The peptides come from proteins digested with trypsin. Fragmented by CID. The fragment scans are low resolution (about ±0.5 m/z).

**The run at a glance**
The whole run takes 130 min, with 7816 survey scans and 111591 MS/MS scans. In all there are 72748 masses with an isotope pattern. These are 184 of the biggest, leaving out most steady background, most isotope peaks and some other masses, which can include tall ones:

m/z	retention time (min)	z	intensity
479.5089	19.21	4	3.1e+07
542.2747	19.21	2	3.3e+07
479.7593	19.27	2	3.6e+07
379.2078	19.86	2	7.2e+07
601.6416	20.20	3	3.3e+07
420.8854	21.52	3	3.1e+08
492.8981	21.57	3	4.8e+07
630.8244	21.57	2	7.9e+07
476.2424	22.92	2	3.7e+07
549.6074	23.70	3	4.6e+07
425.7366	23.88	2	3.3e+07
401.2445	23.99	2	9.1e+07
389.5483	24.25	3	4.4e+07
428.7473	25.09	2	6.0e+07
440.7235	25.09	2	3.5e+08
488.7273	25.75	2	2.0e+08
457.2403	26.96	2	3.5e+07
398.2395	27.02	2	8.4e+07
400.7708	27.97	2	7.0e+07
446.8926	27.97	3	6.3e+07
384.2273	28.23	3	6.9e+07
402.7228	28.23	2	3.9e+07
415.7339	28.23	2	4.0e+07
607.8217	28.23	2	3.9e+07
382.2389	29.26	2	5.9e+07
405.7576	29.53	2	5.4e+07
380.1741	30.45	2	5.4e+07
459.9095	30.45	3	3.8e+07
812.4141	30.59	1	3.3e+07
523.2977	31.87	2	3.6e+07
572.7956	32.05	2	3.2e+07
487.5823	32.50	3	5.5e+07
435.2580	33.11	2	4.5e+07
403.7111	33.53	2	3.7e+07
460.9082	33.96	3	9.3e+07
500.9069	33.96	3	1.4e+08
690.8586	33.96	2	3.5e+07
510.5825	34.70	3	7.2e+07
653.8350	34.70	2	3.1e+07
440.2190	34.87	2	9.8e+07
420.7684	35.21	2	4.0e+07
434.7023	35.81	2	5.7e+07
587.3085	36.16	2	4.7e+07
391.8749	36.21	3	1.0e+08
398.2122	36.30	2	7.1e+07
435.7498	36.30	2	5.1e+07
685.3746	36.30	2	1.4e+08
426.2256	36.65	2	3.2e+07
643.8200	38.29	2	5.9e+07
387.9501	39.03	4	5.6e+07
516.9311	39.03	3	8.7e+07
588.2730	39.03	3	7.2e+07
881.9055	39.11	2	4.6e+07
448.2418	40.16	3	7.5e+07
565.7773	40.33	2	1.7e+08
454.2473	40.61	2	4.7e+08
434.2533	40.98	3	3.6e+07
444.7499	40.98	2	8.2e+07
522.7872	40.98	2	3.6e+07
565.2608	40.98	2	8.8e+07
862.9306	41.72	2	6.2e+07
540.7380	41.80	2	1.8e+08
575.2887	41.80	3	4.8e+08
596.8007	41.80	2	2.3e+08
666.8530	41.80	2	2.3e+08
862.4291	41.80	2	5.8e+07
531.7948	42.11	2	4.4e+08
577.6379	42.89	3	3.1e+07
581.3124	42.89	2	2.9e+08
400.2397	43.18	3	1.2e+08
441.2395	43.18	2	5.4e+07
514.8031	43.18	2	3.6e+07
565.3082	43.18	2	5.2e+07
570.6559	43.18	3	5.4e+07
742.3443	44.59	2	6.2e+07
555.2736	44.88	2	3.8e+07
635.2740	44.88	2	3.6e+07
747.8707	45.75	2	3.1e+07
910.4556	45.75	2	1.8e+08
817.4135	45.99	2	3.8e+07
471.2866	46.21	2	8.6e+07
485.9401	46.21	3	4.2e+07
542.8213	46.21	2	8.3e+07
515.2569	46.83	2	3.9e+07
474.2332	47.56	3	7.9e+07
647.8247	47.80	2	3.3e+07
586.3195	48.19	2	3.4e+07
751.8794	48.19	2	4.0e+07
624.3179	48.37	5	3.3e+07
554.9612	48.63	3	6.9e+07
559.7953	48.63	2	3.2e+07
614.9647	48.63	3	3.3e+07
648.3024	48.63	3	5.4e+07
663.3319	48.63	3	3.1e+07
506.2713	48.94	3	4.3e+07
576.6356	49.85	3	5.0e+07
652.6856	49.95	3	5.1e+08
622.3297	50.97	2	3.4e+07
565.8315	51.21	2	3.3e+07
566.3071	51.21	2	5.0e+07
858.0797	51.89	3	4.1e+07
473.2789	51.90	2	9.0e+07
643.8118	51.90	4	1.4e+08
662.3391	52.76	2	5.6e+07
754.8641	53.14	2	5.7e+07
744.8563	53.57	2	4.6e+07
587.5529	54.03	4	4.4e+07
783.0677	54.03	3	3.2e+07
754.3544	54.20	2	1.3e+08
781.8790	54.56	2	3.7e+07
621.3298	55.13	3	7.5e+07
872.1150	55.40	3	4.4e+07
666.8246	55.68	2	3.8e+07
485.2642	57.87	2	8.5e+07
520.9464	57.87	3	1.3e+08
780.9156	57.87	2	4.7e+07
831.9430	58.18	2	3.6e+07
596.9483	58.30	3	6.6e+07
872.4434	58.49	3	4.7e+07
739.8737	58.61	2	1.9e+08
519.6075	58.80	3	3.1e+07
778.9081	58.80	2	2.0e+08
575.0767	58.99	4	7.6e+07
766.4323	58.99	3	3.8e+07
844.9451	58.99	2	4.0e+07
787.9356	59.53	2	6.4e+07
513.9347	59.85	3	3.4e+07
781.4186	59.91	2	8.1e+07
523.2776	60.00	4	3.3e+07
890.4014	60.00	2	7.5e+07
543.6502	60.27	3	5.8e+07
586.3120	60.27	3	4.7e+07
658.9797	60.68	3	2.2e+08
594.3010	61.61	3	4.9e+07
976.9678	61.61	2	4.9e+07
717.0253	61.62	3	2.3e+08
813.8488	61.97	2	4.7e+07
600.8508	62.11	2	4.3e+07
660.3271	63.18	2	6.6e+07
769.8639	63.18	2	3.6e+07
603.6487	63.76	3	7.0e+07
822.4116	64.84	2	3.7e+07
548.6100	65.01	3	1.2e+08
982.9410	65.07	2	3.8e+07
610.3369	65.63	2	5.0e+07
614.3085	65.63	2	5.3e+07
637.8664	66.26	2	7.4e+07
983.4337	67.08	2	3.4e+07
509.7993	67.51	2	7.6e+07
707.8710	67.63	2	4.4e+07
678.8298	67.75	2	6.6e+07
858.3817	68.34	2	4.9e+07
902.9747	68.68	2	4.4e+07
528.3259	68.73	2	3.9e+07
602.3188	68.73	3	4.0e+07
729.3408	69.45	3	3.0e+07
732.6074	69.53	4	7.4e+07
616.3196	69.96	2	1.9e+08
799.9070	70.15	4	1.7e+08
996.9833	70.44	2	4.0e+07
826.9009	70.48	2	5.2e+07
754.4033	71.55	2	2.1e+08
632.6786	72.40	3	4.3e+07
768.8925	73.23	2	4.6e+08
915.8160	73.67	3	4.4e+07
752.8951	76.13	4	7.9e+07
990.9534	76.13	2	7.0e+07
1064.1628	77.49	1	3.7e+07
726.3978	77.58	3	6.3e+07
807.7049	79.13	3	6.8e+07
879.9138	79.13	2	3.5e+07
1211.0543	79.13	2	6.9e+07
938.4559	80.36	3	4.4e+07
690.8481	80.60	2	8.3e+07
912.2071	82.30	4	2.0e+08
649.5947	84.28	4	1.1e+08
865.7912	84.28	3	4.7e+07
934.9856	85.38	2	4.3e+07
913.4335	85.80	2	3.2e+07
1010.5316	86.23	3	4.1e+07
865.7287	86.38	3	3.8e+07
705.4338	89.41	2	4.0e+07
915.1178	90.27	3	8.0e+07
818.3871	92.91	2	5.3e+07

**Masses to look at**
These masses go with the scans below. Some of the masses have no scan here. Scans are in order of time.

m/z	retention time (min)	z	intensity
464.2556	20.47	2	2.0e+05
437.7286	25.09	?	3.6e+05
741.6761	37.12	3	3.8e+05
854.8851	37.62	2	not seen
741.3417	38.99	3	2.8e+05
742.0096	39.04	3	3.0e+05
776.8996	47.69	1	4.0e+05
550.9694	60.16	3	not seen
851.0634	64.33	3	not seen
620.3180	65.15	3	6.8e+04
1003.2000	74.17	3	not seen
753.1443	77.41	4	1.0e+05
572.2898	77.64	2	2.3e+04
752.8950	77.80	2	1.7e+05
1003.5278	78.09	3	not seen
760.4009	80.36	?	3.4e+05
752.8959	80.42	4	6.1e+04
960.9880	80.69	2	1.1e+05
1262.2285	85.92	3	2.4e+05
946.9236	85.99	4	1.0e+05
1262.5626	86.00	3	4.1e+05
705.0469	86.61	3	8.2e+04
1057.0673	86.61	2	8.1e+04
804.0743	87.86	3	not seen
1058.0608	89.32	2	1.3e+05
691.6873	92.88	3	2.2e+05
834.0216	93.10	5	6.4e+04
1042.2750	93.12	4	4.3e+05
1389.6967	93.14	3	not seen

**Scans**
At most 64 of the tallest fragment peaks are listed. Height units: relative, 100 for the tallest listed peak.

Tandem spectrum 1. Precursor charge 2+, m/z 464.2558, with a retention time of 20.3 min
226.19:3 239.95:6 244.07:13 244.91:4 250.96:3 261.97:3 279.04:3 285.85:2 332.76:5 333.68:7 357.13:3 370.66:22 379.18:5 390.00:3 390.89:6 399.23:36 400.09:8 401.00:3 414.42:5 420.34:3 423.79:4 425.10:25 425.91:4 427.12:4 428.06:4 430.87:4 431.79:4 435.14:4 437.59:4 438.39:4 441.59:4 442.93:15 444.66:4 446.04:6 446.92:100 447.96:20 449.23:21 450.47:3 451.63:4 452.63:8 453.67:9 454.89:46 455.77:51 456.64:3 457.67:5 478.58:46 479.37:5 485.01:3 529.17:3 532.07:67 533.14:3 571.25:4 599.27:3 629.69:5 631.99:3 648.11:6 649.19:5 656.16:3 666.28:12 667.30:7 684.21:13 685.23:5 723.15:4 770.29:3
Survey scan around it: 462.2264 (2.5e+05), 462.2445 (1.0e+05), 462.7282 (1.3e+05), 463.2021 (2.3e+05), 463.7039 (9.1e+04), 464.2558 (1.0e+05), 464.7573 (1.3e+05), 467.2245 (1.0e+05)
What each peak is:
357.13,y(3) +IPK
529.17,y(5) +TA
666.28,y(6) +H
261.97,b(2) +FN
399.23,b(3) +H
571.25,b(5) +TA
684.21,b(6) +I
244.07,y(2) or b(2)-H2O
454.89,precursor-H2O++
400.09,b(3) isotope
685.23,b(6) isotope
Putative peptide: FNHTAIPK, probability 98%

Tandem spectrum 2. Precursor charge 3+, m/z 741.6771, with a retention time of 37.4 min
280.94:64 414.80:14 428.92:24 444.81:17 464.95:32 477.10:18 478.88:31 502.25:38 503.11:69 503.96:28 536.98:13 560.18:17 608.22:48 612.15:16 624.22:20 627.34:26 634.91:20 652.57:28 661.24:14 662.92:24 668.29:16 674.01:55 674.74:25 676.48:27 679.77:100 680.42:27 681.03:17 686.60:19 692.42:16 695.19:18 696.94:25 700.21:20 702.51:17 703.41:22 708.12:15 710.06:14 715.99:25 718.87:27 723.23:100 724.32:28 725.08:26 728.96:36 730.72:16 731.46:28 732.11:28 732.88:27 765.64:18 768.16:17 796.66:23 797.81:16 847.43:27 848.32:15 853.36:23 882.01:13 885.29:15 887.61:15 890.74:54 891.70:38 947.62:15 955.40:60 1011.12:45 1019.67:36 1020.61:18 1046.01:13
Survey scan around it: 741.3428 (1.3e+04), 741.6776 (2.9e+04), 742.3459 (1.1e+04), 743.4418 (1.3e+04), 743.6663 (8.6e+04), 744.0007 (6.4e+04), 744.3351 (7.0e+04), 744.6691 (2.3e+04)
What each peak is:
503.11,y(4)
887.61,y(7) +KQQ
674.01,y(11)++
731.46,y(12)++ +D
847.43,y(14)++ +TM
890.74,y(15)++ +S
955.40,y(16)++ +E
1019.67,y(17)++ +Q
668.29,b(12)++
796.66,b(14)++ or y(13)++
503.96,y(4) isotope
Putative peptide: LAQESTMDTENDKQQLNEK picked at isotope +1, probability 90%

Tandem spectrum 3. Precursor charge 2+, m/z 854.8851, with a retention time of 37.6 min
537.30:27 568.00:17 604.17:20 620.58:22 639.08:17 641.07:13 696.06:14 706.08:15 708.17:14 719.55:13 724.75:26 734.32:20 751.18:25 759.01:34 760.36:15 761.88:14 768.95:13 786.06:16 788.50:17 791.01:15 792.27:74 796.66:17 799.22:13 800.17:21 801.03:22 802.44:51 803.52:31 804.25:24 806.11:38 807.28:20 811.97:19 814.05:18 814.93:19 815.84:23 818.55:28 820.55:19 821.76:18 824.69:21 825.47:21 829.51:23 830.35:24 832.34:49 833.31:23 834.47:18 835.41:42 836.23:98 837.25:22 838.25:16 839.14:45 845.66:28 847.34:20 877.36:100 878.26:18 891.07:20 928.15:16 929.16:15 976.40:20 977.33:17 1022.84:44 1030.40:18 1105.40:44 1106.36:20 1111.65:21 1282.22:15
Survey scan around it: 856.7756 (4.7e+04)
What each peak is:
877.36,y(8)
976.40,y(9) +V
1105.40,y(10) +E
604.17,b(5)
832.34,b(7) +EV
1030.40,b(9)-H2O
833.31,b(7) isotope
878.26,y(8) isotope
1106.36,y(10) isotope
Putative peptide: VEM[Oxidation]EVEVSEDDANVK, probability 60%

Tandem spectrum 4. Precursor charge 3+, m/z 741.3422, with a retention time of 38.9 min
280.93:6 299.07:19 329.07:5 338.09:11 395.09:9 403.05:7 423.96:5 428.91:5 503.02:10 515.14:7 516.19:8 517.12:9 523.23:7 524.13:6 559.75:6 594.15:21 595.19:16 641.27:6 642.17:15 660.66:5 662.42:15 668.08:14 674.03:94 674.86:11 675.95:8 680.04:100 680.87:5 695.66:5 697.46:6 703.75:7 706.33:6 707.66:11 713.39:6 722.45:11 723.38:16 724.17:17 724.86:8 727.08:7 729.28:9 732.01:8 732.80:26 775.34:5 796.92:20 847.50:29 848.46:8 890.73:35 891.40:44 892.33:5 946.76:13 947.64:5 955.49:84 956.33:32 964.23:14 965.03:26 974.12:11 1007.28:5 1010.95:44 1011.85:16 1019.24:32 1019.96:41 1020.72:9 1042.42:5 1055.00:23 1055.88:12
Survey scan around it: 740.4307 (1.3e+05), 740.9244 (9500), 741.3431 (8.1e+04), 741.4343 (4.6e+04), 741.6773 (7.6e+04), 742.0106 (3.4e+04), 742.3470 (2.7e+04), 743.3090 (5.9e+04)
What each peak is:
674.03,y(11)++
847.50,y(14)++ +TMD
891.40,y(15)++ +S
955.49,y(16)++ +E
1019.24,y(17)++ +Q
680.04,y(17)+++
1055.00,y(18)++ +A
732.80,b(13)++
974.12,b(17)++
722.45,y(12)-H2O++
965.03,b(17)-H2O++
Putative peptide: LAQESTMDTENDKQQLNEK, probability 99%

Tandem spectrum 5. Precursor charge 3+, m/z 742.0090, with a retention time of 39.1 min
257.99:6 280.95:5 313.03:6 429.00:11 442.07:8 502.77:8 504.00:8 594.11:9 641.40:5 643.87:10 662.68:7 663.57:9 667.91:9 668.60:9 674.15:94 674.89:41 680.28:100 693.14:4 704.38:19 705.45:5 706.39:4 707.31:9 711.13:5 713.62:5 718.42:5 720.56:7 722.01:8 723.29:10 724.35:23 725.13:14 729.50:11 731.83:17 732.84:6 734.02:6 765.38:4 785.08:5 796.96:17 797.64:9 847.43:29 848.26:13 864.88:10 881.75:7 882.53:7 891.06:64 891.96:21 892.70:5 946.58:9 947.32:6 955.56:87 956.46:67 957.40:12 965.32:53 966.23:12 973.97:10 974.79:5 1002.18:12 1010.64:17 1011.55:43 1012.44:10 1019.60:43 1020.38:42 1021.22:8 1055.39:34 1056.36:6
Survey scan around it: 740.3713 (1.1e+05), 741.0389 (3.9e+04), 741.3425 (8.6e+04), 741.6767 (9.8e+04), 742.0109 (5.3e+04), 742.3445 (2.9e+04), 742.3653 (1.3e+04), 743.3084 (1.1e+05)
What each peak is:
674.15,y(11)++
731.83,y(12)++ +D
797.64,y(13)++ +M
680.28,y(17)+++
1055.39,y(18)++ +A
313.03,b(3) +LAQ
442.07,b(4) +E
668.60,b(12)++
Putative peptide: LAQESTMDTENDKQQLN[Deamidated]EK picked at isotope +1, probability 55% or LAQESTMDTENDKQ[Deamidated]QLNEK picked at isotope +1, probability 25%

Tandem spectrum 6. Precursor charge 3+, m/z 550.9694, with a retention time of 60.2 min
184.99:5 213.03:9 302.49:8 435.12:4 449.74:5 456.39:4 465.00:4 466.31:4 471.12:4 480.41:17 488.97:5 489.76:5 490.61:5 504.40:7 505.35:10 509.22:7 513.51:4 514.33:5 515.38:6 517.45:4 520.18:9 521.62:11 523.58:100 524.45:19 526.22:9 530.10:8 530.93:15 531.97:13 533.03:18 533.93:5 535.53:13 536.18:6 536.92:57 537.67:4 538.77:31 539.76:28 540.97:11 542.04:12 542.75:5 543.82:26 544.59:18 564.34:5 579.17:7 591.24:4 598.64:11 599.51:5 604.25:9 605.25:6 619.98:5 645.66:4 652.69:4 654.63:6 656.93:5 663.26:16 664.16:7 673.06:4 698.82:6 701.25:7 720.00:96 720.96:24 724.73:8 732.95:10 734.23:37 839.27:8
What each peak is: no ion series assigned
Putative peptide: not identified

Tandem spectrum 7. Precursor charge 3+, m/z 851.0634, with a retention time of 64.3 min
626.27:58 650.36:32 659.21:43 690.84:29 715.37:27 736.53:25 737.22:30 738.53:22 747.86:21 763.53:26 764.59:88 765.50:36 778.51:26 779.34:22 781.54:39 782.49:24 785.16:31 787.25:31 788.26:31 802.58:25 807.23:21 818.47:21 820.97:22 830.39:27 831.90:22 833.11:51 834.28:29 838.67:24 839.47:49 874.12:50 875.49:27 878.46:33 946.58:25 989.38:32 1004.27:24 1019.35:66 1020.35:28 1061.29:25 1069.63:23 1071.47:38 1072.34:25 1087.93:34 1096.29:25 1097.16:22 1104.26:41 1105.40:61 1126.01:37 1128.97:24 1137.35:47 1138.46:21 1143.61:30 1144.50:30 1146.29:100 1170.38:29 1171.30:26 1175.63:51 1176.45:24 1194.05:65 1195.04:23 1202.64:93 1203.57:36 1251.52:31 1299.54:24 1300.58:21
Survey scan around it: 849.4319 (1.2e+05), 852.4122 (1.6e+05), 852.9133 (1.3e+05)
What each peak is:
659.21,y(6)
787.25,y(7) +Q
874.12,y(8) +S
989.38,y(9) +D
1104.26,y(10) +D
1251.52,y(11) +F
626.27,y(11)++
690.84,y(12)++ +E
1126.01,y(20)++
1175.63,y(21)++ +V
1071.47,b(10)
1170.38,b(11) +V
1299.54,b(12) +E
650.36,b(12)++
781.54,b(14)++ +FD
838.67,b(15)++ +D
946.58,b(17)++ +SQ
1004.27,b(18)++ +D
1061.29,b(19)++ +N
1096.29,b(20)++ +A
1146.29,b(21)++ +V
1202.64,b(22)++ +L
1072.34,b(10) isotope
1171.30,b(11) isotope
1300.58,b(12) isotope
Putative peptide: SIVNNGHSFN[Deamidated]VEFDDSQDNAVLK picked at isotope +1, probability 90%

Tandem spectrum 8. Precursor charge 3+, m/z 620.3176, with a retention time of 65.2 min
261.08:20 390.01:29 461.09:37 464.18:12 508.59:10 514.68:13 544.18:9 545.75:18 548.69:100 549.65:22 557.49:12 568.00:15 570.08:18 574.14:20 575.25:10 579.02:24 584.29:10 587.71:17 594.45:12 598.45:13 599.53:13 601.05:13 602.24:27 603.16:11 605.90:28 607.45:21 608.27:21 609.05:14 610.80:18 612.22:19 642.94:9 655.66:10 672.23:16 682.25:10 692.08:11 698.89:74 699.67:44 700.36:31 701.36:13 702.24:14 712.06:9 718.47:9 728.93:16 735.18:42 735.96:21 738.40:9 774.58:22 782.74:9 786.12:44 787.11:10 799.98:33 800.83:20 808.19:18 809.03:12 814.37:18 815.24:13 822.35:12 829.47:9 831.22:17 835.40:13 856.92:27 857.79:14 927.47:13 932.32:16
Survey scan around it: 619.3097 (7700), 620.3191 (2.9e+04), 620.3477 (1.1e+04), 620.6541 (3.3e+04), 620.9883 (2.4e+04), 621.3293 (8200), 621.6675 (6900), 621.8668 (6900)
What each peak is:
261.08,y(3) +GGK
390.01,y(4) +E
461.09,y(5) +A
574.14,y(6) +I
702.24,y(7) +Q
831.22,y(8) +E
932.32,y(9) +T
612.22,b(5)
814.37,b(7) +SD
927.47,b(8) +L
464.18,b(8)++
735.18,b(13)++
799.98,b(14)++ +E
856.92,b(16)++ +GG
682.25,b(6)-NH3
575.25,y(6) isotope
Putative peptide: LQQEISDLTEQIAEGGK, probability 99%

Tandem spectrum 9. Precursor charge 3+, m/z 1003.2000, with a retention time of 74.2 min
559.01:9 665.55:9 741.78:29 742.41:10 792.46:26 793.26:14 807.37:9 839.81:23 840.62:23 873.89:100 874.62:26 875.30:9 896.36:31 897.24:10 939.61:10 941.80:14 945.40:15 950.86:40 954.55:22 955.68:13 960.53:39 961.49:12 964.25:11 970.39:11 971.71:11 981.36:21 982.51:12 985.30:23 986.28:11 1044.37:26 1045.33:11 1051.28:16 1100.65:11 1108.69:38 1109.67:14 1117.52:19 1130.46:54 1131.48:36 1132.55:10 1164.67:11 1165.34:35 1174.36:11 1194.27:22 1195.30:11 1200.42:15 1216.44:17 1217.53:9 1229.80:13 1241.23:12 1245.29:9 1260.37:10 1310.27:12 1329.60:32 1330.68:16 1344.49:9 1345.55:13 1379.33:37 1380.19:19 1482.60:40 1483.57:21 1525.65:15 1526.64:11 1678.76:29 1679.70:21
What each peak is:
954.55,y(10)
1482.60,y(15)
741.78,y(15)++
1678.76,y(17) +PV
839.81,y(17)++
1108.69,y(22)++
1165.34,y(23)++ +N
1194.27,y(24)++ +G
1229.80,y(25)++ +A
1379.33,y(28)++ +ADL
792.46,b(8)
1117.52,b(11) +PDL
1216.44,b(12) +V
1329.60,b(13) +L
665.55,b(13)++
1525.65,b(15) +PV
1310.27,b(26)++
873.89,b(26)+++
1345.55,b(27)++ +A
896.36,y(18)++ or y(27)+++
955.68,y(10) isotope
1217.53,b(12) isotope
1330.68,b(13) isotope
1483.57,y(15) isotope
1526.64,b(15) isotope
1679.70,y(17) isotope
Putative peptide: HIADLAGNPDLVLPVPAFNVINGGSHAGNK, probability 90%

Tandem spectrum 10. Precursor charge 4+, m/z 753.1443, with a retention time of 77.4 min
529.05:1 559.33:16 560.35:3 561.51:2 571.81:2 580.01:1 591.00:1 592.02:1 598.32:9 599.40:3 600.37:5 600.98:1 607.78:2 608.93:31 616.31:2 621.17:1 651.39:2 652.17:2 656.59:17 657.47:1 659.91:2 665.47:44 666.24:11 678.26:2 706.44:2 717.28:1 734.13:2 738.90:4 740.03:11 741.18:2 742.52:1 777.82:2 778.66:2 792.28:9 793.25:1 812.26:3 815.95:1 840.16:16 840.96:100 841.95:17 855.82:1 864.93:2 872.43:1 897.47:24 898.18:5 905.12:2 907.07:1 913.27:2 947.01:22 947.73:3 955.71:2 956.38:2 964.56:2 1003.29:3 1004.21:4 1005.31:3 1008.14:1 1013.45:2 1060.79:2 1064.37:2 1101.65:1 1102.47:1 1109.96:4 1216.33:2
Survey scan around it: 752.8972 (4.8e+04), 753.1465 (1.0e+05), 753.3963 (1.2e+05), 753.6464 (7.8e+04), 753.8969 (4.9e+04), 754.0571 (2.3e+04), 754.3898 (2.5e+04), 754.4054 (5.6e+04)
What each peak is:
840.96,y(17)++
897.47,y(18)++ +L
947.01,y(19)++ +V
1109.96,y(22)++ +PDL
740.03,y(22)+++
559.33,b(11)++
608.93,b(12)++ +V
665.47,b(13)++ +L
812.26,b(16)++ +PVP
656.59,b(13)-H2O++
792.28,b(8) or y(16)++
Putative peptide: HIADLAGNPDLVLPVPAFNVIN[Deamidated]GGSHAGN[Deamidated]K, probability 35% or HIADLAGNPDLVLPVPAFN[Deamidated]VIN[Deamidated]GGSHAGNK, probability 30% or HIADLAGNPDLVLPVPAFNVIN[Deamidated]GGSHAGNK picked at isotope +1, probability 5% or HIADLAGNPDLVLPVPAFN[Deamidated]VINGGSHAGN[Deamidated]K, probability 5%

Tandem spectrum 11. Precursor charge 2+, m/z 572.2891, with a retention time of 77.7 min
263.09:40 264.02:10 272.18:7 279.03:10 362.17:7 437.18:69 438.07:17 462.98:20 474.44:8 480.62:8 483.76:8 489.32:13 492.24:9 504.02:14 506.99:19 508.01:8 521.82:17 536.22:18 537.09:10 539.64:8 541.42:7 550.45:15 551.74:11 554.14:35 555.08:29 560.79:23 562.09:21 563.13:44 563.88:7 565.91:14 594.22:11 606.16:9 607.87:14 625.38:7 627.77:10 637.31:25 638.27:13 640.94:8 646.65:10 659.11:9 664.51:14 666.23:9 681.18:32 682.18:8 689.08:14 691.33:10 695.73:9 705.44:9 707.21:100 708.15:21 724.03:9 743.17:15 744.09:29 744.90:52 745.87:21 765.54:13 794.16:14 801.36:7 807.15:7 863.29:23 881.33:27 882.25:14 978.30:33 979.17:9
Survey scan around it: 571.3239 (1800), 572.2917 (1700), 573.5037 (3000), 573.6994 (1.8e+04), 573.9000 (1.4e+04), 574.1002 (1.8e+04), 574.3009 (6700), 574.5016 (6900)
What each peak is:
279.03,y(2) +LF
437.18,y(4) +SA
536.22,y(5) +V
637.31,y(6) +T
707.21,b(7)
978.30,b(10) +SAL
563.13,precursor-H2O++
438.07,y(4) isotope
638.27,y(6) isotope
708.15,b(7) isotope
979.17,b(10) isotope
Putative peptide: GSSFQTVSALF, probability 99%

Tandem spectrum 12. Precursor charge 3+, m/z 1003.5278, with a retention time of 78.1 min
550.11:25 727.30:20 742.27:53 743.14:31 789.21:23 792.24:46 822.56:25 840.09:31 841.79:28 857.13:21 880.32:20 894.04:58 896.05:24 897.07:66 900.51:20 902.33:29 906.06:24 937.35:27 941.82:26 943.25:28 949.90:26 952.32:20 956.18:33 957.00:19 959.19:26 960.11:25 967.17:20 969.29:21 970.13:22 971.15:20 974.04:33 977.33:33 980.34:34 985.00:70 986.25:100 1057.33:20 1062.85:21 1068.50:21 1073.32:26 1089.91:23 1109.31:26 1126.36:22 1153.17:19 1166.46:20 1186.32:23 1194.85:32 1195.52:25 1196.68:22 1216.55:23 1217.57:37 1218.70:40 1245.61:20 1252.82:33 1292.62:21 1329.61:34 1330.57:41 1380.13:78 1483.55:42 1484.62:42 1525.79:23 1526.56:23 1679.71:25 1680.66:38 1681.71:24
What each peak is:
727.30,y(8)
1483.55,y(15)
742.27,y(15)++
1679.71,y(17) +PV
840.09,y(17)++
897.07,y(18)++ +L
1109.31,y(22)++
1166.46,y(23)++ +N
1194.85,y(24)++ +G
1380.13,y(28)++
550.11,b(5)
1216.55,b(12)
1329.61,b(13) +L
1525.79,b(15) +PV
986.25,b(10)-H2O
792.24,b(8) or y(16)++
937.35,y(10)-H2O or y(19)-H2O++
1484.62,y(15) isotope
Putative peptide: HIADLAGNPDLVLPVPAFNVIN[Deamidated]GGSHAGNK, probability 45% or HIADLAGNPDLVLPVPAFN[Deamidated]VINGGSHAGNK, probability 40%
The fragments leave the site open.

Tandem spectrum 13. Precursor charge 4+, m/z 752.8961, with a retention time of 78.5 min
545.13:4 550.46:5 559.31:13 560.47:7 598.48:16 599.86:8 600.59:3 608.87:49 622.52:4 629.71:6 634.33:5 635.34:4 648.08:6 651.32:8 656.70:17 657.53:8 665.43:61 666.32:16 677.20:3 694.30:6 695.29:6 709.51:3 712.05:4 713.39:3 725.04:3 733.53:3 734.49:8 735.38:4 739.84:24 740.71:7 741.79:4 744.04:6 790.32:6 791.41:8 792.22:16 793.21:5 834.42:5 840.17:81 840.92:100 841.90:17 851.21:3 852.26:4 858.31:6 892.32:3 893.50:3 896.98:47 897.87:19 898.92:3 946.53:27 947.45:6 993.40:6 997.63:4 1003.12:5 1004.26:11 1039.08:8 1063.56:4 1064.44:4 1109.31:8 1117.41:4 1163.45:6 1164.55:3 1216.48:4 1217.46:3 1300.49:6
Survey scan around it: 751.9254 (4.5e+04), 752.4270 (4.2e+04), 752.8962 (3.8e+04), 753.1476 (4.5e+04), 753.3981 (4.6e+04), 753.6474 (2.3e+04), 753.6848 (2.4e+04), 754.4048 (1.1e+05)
Compared with scan 9, the neutral mass is about 0.98 Da heavier. Recurring here: scan 9's b(8), b(11), b(12) and b(13)++.
What each peak is:
840.92,y(17)++
896.98,y(18)++ +L
598.48,y(18)+++
946.53,y(19)++ +V
1003.12,y(20)++ +L
1109.31,y(22)++ +PD
739.84,y(22)+++
792.22,b(8)
1004.26,b(10) +PD
1117.41,b(11) +L
559.31,b(11)++
1216.48,b(12) +V
608.87,b(12)++
665.43,b(13)++ +L
793.21,b(8) isotope
1217.46,b(12) isotope
Putative peptide: HIADLAGNPDLVLPVPAFNVIN[Deamidated]GGSHAGNK, probability 60% or HIADLAGNPDLVLPVPAFNVINGGSHAGN[Deamidated]K, probability 10% or HIADLAGNPDLVLPVPAFN[Deamidated]VINGGSHAGNK, probability 10%
The fragments leave the site open.

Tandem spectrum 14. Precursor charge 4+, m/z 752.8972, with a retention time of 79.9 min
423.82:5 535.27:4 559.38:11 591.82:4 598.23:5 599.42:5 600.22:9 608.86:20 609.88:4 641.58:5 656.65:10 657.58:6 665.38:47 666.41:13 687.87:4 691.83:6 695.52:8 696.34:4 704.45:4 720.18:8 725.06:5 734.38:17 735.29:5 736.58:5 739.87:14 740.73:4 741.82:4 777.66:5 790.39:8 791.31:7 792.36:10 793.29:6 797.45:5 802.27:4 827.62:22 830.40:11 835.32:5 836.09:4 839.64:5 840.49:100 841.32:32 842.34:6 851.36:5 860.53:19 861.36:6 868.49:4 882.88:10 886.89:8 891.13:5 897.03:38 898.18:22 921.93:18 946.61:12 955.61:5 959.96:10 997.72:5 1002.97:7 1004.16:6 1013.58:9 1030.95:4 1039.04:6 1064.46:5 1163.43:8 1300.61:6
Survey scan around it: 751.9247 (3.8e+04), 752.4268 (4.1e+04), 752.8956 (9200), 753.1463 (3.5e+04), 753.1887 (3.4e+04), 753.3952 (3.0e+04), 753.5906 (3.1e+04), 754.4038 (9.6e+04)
What each peak is:
955.61,y(10)
840.49,y(17)++
897.03,y(18)++ +L
946.61,y(19)++ +V
1002.97,y(20)++ +L
739.87,y(22)+++ +PD
792.36,b(8)
559.38,b(11)++ +PDL
608.86,b(12)++ +V
665.38,b(13)++ +L
793.29,b(8) isotope
Putative peptide: HIADLAGNPDLVLPVPAFNVIN[Deamidated]GGSHAGNK, probability 50% or HIADLAGNPDLVLPVPAFNVINGGSHAGN[Deamidated]K, probability 10% or HIADLAGNPDLVLPVPAFN[Deamidated]VINGGSHAGNK, probability 5%
The fragments leave the site open.

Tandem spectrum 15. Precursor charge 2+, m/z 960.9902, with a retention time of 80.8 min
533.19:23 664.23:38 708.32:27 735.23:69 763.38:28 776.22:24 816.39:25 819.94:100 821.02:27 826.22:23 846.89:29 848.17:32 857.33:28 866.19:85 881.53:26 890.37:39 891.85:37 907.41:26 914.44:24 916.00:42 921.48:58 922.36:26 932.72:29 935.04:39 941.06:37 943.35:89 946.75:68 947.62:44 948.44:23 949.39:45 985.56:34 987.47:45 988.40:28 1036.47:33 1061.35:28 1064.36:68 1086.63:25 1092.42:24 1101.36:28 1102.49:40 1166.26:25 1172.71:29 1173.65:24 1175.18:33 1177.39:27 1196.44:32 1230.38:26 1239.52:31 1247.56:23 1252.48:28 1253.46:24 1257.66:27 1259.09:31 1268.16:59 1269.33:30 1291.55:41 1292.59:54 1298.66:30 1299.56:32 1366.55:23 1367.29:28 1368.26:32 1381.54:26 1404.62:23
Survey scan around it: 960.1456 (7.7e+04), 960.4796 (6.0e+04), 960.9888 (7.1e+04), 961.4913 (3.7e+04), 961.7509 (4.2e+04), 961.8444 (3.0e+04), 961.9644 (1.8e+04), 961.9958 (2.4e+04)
What each peak is:
664.23,y(5)
735.23,y(6) +A
949.39,y(8) +TL
1064.36,y(9) +D
1177.39,y(10) +L
1291.55,y(11) +N
846.89,y(14)++ +SQW
857.33,b(7)
1404.62,b(12)
Putative peptide: EVSQWNLDTLAFQELK, probability 99%

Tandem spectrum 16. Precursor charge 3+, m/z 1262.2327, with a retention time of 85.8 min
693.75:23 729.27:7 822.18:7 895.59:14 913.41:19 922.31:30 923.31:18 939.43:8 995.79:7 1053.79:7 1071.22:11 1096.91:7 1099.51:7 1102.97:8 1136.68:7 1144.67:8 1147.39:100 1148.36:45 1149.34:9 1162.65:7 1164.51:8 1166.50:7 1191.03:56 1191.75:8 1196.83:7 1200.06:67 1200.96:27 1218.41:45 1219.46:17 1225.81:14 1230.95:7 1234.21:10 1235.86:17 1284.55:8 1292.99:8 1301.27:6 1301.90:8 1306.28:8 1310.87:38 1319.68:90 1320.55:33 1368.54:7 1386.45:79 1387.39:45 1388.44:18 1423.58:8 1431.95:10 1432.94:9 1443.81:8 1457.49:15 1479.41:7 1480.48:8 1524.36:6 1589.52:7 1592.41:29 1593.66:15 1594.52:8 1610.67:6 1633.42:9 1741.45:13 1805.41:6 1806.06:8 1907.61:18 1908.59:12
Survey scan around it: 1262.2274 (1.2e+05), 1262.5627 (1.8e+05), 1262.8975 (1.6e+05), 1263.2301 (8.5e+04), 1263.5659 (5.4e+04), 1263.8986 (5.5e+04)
What each peak is:
922.31,y(8)
1147.39,y(10) +PQ
1218.41,y(11) +A
1386.45,y(13) +PA
693.75,y(13)++
1457.49,y(14) +A
729.27,y(14)++
822.18,y(16)++ +GE
939.43,y(18)++ +SF
995.79,y(19)++ +L
1053.79,y(20)++ +D
1096.91,y(21)++ +S
1310.87,y(26)++
1479.41,b(14)
1592.41,b(15) +L
1907.61,b(18) +SDL
1071.22,b(20)++ +SF
1164.51,b(22)++ +GE
1200.06,b(23)++ +A
1319.68,b(26)++ +PAA
1431.95,b(28)++ +PQ
1480.48,b(29)++ +P
1589.52,b(31)++ +SM
1633.42,b(32)++ +S
1741.45,b(34)++ +SE
1191.03,b(23)-H2O++
923.31,y(8) isotope
1148.36,y(10) isotope
1219.46,y(11) isotope
1387.39,y(13) isotope
1908.59,b(18) isotope
Putative peptide: DASSYLMMEHVSGALSDLSFGEAPAAPQPSMSSEER, probability 99%

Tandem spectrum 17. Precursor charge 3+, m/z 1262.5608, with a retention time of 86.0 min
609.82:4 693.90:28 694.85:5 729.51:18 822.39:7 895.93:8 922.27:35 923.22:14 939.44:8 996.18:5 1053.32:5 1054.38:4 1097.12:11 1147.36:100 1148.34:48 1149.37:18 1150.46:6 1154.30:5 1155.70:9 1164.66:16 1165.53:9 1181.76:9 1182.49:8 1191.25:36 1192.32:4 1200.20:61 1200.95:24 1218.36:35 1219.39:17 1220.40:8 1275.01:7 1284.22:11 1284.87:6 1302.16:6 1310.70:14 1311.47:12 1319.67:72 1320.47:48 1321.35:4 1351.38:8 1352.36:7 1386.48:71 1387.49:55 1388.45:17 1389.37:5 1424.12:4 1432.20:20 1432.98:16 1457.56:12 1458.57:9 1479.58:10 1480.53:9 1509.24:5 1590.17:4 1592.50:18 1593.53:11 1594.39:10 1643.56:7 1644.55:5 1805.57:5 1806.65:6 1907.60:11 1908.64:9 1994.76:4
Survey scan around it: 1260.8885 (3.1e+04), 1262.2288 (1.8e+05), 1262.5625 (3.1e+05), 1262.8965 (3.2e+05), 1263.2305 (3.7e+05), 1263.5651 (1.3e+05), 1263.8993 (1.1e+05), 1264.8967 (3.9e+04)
What each peak is:
922.27,y(8)
1147.36,y(10) +PQ
1218.36,y(11) +A
609.82,y(11)++
1386.48,y(13) +PA
693.90,y(13)++
1457.56,y(14) +A
729.51,y(14)++
1643.56,y(16) +GE
822.39,y(16)++
895.93,y(17)++ +F
939.44,y(18)++ +S
996.18,y(19)++ +L
1053.32,y(20)++ +D
1097.12,y(21)++ +S
1509.24,y(29)++
1351.38,b(12)
1479.58,b(14) +GA
1592.50,b(15) +L
1907.60,b(18) +SDL
1994.76,b(19) +S
1164.66,b(22)++ +FGE
1284.22,b(25)++ +APA
1319.67,b(26)++ +A
1432.20,b(28)++ +PQ
1590.17,b(31)++ +PSM
1805.57,b(35)++
1275.01,b(25)-H2O++
1200.20,b(23)++ or y(34)+++
1310.70,y(26)++ or b(26)-H2O++
923.22,y(8) isotope
1148.34,y(10) isotope
1219.39,y(11) isotope
1352.36,b(12) isotope
1387.49,y(13) isotope
1458.57,y(14) isotope
1593.53,b(15) isotope
1644.55,y(16) isotope
1908.64,b(18) isotope
Putative peptide: DASSYLMMEHVSGALSDLSFGEAPAAPQPSMSSEER picked at isotope +1, probability 90%

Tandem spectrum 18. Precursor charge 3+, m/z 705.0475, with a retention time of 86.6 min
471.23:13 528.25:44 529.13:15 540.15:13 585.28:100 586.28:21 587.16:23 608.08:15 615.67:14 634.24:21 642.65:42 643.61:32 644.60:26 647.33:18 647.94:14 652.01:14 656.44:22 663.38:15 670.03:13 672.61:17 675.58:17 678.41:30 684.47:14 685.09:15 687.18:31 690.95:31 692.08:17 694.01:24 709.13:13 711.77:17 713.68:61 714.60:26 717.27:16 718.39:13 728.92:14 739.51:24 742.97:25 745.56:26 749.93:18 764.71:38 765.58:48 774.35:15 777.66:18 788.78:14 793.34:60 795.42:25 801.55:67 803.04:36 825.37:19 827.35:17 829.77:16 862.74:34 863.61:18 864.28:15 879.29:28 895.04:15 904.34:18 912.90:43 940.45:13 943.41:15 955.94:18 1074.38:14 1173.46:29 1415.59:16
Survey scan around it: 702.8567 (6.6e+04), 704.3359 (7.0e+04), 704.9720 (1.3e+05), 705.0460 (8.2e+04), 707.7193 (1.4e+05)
What each peak is:
471.23,y(4)
528.25,y(5) +G
585.28,y(6) +G
827.35,y(8) +EL
940.45,y(9) +I
825.37,y(16)++
955.94,y(18)++ +FN
634.24,b(6)
1074.38,b(10)
1173.46,b(11) +V
587.16,b(11)++
1415.59,b(13) +IE
764.71,b(14)++ +L
793.34,b(15)++ +G
879.29,b(17)++ +GN
943.41,b(9)-H2O
529.13,y(5) isotope
586.28,y(6) isotope
Putative peptide: SDFNGLNNVLVIELGGNPLK, probability 99%

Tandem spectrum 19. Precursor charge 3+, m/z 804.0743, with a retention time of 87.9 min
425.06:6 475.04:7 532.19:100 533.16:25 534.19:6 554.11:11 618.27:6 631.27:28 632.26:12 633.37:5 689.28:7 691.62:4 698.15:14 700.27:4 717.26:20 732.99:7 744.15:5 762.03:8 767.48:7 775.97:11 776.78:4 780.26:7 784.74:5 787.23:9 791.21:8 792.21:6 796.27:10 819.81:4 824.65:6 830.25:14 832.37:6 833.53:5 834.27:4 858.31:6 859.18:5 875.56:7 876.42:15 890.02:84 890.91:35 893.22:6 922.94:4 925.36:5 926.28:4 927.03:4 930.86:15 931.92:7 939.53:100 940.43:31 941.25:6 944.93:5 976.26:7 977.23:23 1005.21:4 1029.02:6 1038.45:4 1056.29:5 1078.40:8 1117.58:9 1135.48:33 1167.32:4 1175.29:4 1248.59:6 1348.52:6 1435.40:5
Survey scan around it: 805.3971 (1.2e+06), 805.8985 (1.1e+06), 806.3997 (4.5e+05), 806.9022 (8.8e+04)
What each peak is:
532.19,y(4)
631.27,y(5) +V
858.31,y(7) +NL
732.99,y(12)++
618.27,b(6)
717.26,b(7) +V
832.37,b(8) +D
890.02,b(16)++
939.53,b(17)++ +V
700.27,b(7)-NH3
930.86,b(17)-H2O++ or b(17)-NH3++
533.16,y(4) isotope
632.26,y(5) isotope
Putative peptide: FDGALNVDLTEFQTNLVPYPR picked at isotope +1, probability 40%

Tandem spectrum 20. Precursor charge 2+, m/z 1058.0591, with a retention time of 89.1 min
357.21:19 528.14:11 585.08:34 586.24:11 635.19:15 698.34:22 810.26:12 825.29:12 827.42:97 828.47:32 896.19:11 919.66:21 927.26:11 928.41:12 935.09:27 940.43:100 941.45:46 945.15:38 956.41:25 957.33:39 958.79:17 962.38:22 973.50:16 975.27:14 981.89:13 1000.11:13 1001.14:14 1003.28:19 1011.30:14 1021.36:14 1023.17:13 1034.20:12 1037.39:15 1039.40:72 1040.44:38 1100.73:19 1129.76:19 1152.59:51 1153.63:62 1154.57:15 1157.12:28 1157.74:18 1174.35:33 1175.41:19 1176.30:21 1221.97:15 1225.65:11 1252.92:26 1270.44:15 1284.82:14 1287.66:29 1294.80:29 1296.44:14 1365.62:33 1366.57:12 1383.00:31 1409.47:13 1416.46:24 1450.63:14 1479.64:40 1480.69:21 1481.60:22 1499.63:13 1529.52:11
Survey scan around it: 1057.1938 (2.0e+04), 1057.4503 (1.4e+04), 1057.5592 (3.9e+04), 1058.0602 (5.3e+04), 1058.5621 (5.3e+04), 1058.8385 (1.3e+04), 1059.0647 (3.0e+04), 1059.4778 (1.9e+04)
What each peak is:
357.21,y(3) +PLK
528.14,y(5) +GN
585.08,y(6) +G
698.34,y(7) +L
827.42,y(8) +E
940.43,y(9) +I
1039.40,y(10) +V
1152.59,y(11) +L
1365.62,y(13) +NV
1479.64,y(14) +N
825.29,y(16)++ +GL
956.41,y(18)++ +FN[Deamidated]
635.19,b(6)
962.38,b(9) +NNV
1174.35,b(11) +LV
1287.66,b(12) +I
1416.46,b(13) +E
1529.52,b(14) +L
810.26,y(8)-NH3
945.15,b(9)-NH3
1270.44,b(12)-NH3
586.24,y(6) isotope
828.47,y(8) isotope
941.45,y(9) isotope
1040.44,y(10) isotope
1175.41,b(11) isotope
1366.57,y(13) isotope
1480.69,y(14) isotope
Putative peptide: SDFN[Deamidated]GLNNVLVIELGGNPLK picked at isotope +1, probability 90%

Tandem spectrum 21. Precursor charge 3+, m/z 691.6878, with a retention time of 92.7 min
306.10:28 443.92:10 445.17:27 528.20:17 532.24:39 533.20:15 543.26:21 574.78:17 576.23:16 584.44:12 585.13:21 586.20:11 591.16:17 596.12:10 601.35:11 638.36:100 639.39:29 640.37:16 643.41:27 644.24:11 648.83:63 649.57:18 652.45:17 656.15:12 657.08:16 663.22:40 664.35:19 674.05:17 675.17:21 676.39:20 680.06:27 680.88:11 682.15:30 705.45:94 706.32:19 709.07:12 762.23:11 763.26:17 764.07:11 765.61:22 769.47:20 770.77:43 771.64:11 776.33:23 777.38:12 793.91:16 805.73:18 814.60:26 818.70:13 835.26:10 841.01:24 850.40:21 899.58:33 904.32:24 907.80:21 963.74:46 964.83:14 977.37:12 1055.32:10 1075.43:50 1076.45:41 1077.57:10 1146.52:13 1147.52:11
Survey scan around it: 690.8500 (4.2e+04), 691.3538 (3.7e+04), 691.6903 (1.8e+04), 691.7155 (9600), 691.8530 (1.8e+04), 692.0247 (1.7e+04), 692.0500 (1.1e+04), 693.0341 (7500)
What each peak is:
445.17,y(4)
532.24,y(5) +S
663.22,y(6) +M
776.33,y(7) +L
904.32,y(8) +Q
1055.32,b(9)
528.20,b(9)++
648.83,b(11)++ +LQ
705.45,b(12)++ +L
770.77,b(13)++ +M
814.60,b(14)++ +S
899.58,b(16)++ +AV
963.74,b(17)++ +Q
638.36,y(11)-H2O++
841.01,b(15)-H2O++
533.20,y(5) isotope
664.35,y(6) isotope
777.38,y(7) isotope
Putative peptide: N[Deamidated]GQVELHEFLQLMSAVQK picked at isotope +1, probability 90%

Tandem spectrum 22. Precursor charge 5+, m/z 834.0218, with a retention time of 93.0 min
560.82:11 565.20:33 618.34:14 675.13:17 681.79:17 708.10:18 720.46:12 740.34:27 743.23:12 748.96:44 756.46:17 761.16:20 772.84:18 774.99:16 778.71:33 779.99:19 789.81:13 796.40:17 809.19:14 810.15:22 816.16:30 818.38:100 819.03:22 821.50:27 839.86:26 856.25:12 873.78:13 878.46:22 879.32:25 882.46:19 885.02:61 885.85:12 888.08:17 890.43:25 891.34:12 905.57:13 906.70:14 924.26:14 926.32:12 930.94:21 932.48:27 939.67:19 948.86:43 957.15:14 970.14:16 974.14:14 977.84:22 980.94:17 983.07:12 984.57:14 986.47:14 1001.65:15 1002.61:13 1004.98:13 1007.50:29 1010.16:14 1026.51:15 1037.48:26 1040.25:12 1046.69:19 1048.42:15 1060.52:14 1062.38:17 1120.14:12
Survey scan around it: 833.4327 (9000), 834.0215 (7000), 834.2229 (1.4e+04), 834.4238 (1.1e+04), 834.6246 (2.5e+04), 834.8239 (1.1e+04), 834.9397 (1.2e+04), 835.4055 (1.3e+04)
What each peak is:
810.15,y(7)
924.26,y(8) +N
1037.48,y(9) +L
1007.50,b(10)
948.86,b(27)+++
748.96,b(14)++ or y(21)+++
Putative peptide: AALPSHVVTMLDNFPTNLHPMSQLSAAITALNSESNFAR, probability 90%

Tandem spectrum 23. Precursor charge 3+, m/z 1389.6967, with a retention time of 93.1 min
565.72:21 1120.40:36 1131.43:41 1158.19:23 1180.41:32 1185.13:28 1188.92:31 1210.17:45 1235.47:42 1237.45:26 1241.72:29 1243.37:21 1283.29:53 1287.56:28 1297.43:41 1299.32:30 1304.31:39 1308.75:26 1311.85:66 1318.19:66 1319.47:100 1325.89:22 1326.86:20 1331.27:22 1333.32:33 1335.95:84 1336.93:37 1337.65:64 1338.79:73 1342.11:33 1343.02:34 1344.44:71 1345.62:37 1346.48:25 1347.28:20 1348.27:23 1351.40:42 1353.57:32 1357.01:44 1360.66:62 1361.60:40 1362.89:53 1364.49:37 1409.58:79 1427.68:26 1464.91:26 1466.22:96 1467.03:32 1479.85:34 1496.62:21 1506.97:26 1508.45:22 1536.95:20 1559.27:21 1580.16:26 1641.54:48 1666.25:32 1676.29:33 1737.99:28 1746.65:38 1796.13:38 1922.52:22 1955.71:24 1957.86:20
What each peak is:
1464.91,y(14)
1287.56,y(24)++
1335.95,y(25)++ +P
1409.58,y(26)++ +F
1466.22,y(27)++ +N
1580.16,y(29)++ +LD
1131.43,y(31)+++ +TM
1304.31,y(36)+++
1342.11,y(37)+++ +L
1235.47,b(12)
1496.62,b(14) +NF
1299.32,b(24)-H2O++
Putative peptide: AALPSHVVTMLDNFPTNLHPMSQLSAAITALNSESNFAR picked at isotope +1, probability 15% or AALPSHVVTMLDNFPTN[Deamidated]LHPMSQLSAAITALNSESNFAR, probability 10% or AALPSHVVTMLDNFPTNLHPMSQ[Deamidated]LSAAITALNSESNFAR, probability 10% or AALPSHVVTMLDNFPTNLHPMSQLSAAITALN[Deamidated]SESNFAR, probability 5%

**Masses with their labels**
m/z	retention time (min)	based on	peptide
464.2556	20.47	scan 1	FNHTAIPK
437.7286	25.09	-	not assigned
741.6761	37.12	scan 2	LAQESTMDTENDKQQLNEK picked at isotope +1
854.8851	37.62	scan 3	VEM[Oxidation]EVEVSEDDANVK (uncertain)
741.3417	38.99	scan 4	LAQESTMDTENDKQQLNEK
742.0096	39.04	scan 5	LAQESTMDTENDKQQLN[Deamidated]EK picked at isotope +1 (uncertain)
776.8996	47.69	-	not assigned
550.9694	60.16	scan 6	not assigned
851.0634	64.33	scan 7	SIVNNGHSFN[Deamidated]VEFDDSQDNAVLK picked at isotope +1
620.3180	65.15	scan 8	LQQEISDLTEQIAEGGK
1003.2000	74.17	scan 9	HIADLAGNPDLVLPVPAFNVINGGSHAGNK
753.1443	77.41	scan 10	HIADLAGNPDLVLPVPAFNVIN[Deamidated]GGSHAGN[Deamidated]K (only a guess)
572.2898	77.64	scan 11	GSSFQTVSALF
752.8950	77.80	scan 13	HIADLAGNPDLVLPVPAFNVIN[Deamidated]GGSHAGNK (uncertain)
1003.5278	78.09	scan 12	HIADLAGNPDLVLPVPAFNVIN[Deamidated]GGSHAGNK (site uncertain)
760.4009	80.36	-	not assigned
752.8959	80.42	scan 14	HIADLAGNPDLVLPVPAFNVIN[Deamidated]GGSHAGNK (uncertain)
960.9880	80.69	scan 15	EVSQWNLDTLAFQELK
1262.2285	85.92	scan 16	DASSYLMMEHVSGALSDLSFGEAPAAPQPSMSSEER
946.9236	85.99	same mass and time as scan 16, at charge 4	DASSYLMMEHVSGALSDLSFGEAPAAPQPSMSSEER
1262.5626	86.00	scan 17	DASSYLMMEHVSGALSDLSFGEAPAAPQPSMSSEER picked at isotope +1
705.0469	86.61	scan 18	SDFNGLNNVLVIELGGNPLK
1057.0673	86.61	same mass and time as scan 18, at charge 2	SDFNGLNNVLVIELGGNPLK
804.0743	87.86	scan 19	FDGALNVDLTEFQTNLVPYPR picked at isotope +1 (only a guess)
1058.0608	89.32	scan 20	SDFN[Deamidated]GLNNVLVIELGGNPLK picked at isotope +1
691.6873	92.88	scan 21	N[Deamidated]GQVELHEFLQLMSAVQK picked at isotope +1
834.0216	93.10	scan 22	AALPSHVVTMLDNFPTNLHPMSQLSAAITALNSESNFAR
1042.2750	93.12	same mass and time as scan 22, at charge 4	AALPSHVVTMLDNFPTNLHPMSQLSAAITALNSESNFAR
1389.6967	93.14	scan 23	AALPSHVVTMLDNFPTNLHPMSQLSAAITALNSESNFAR picked at isotope +1 (only a guess)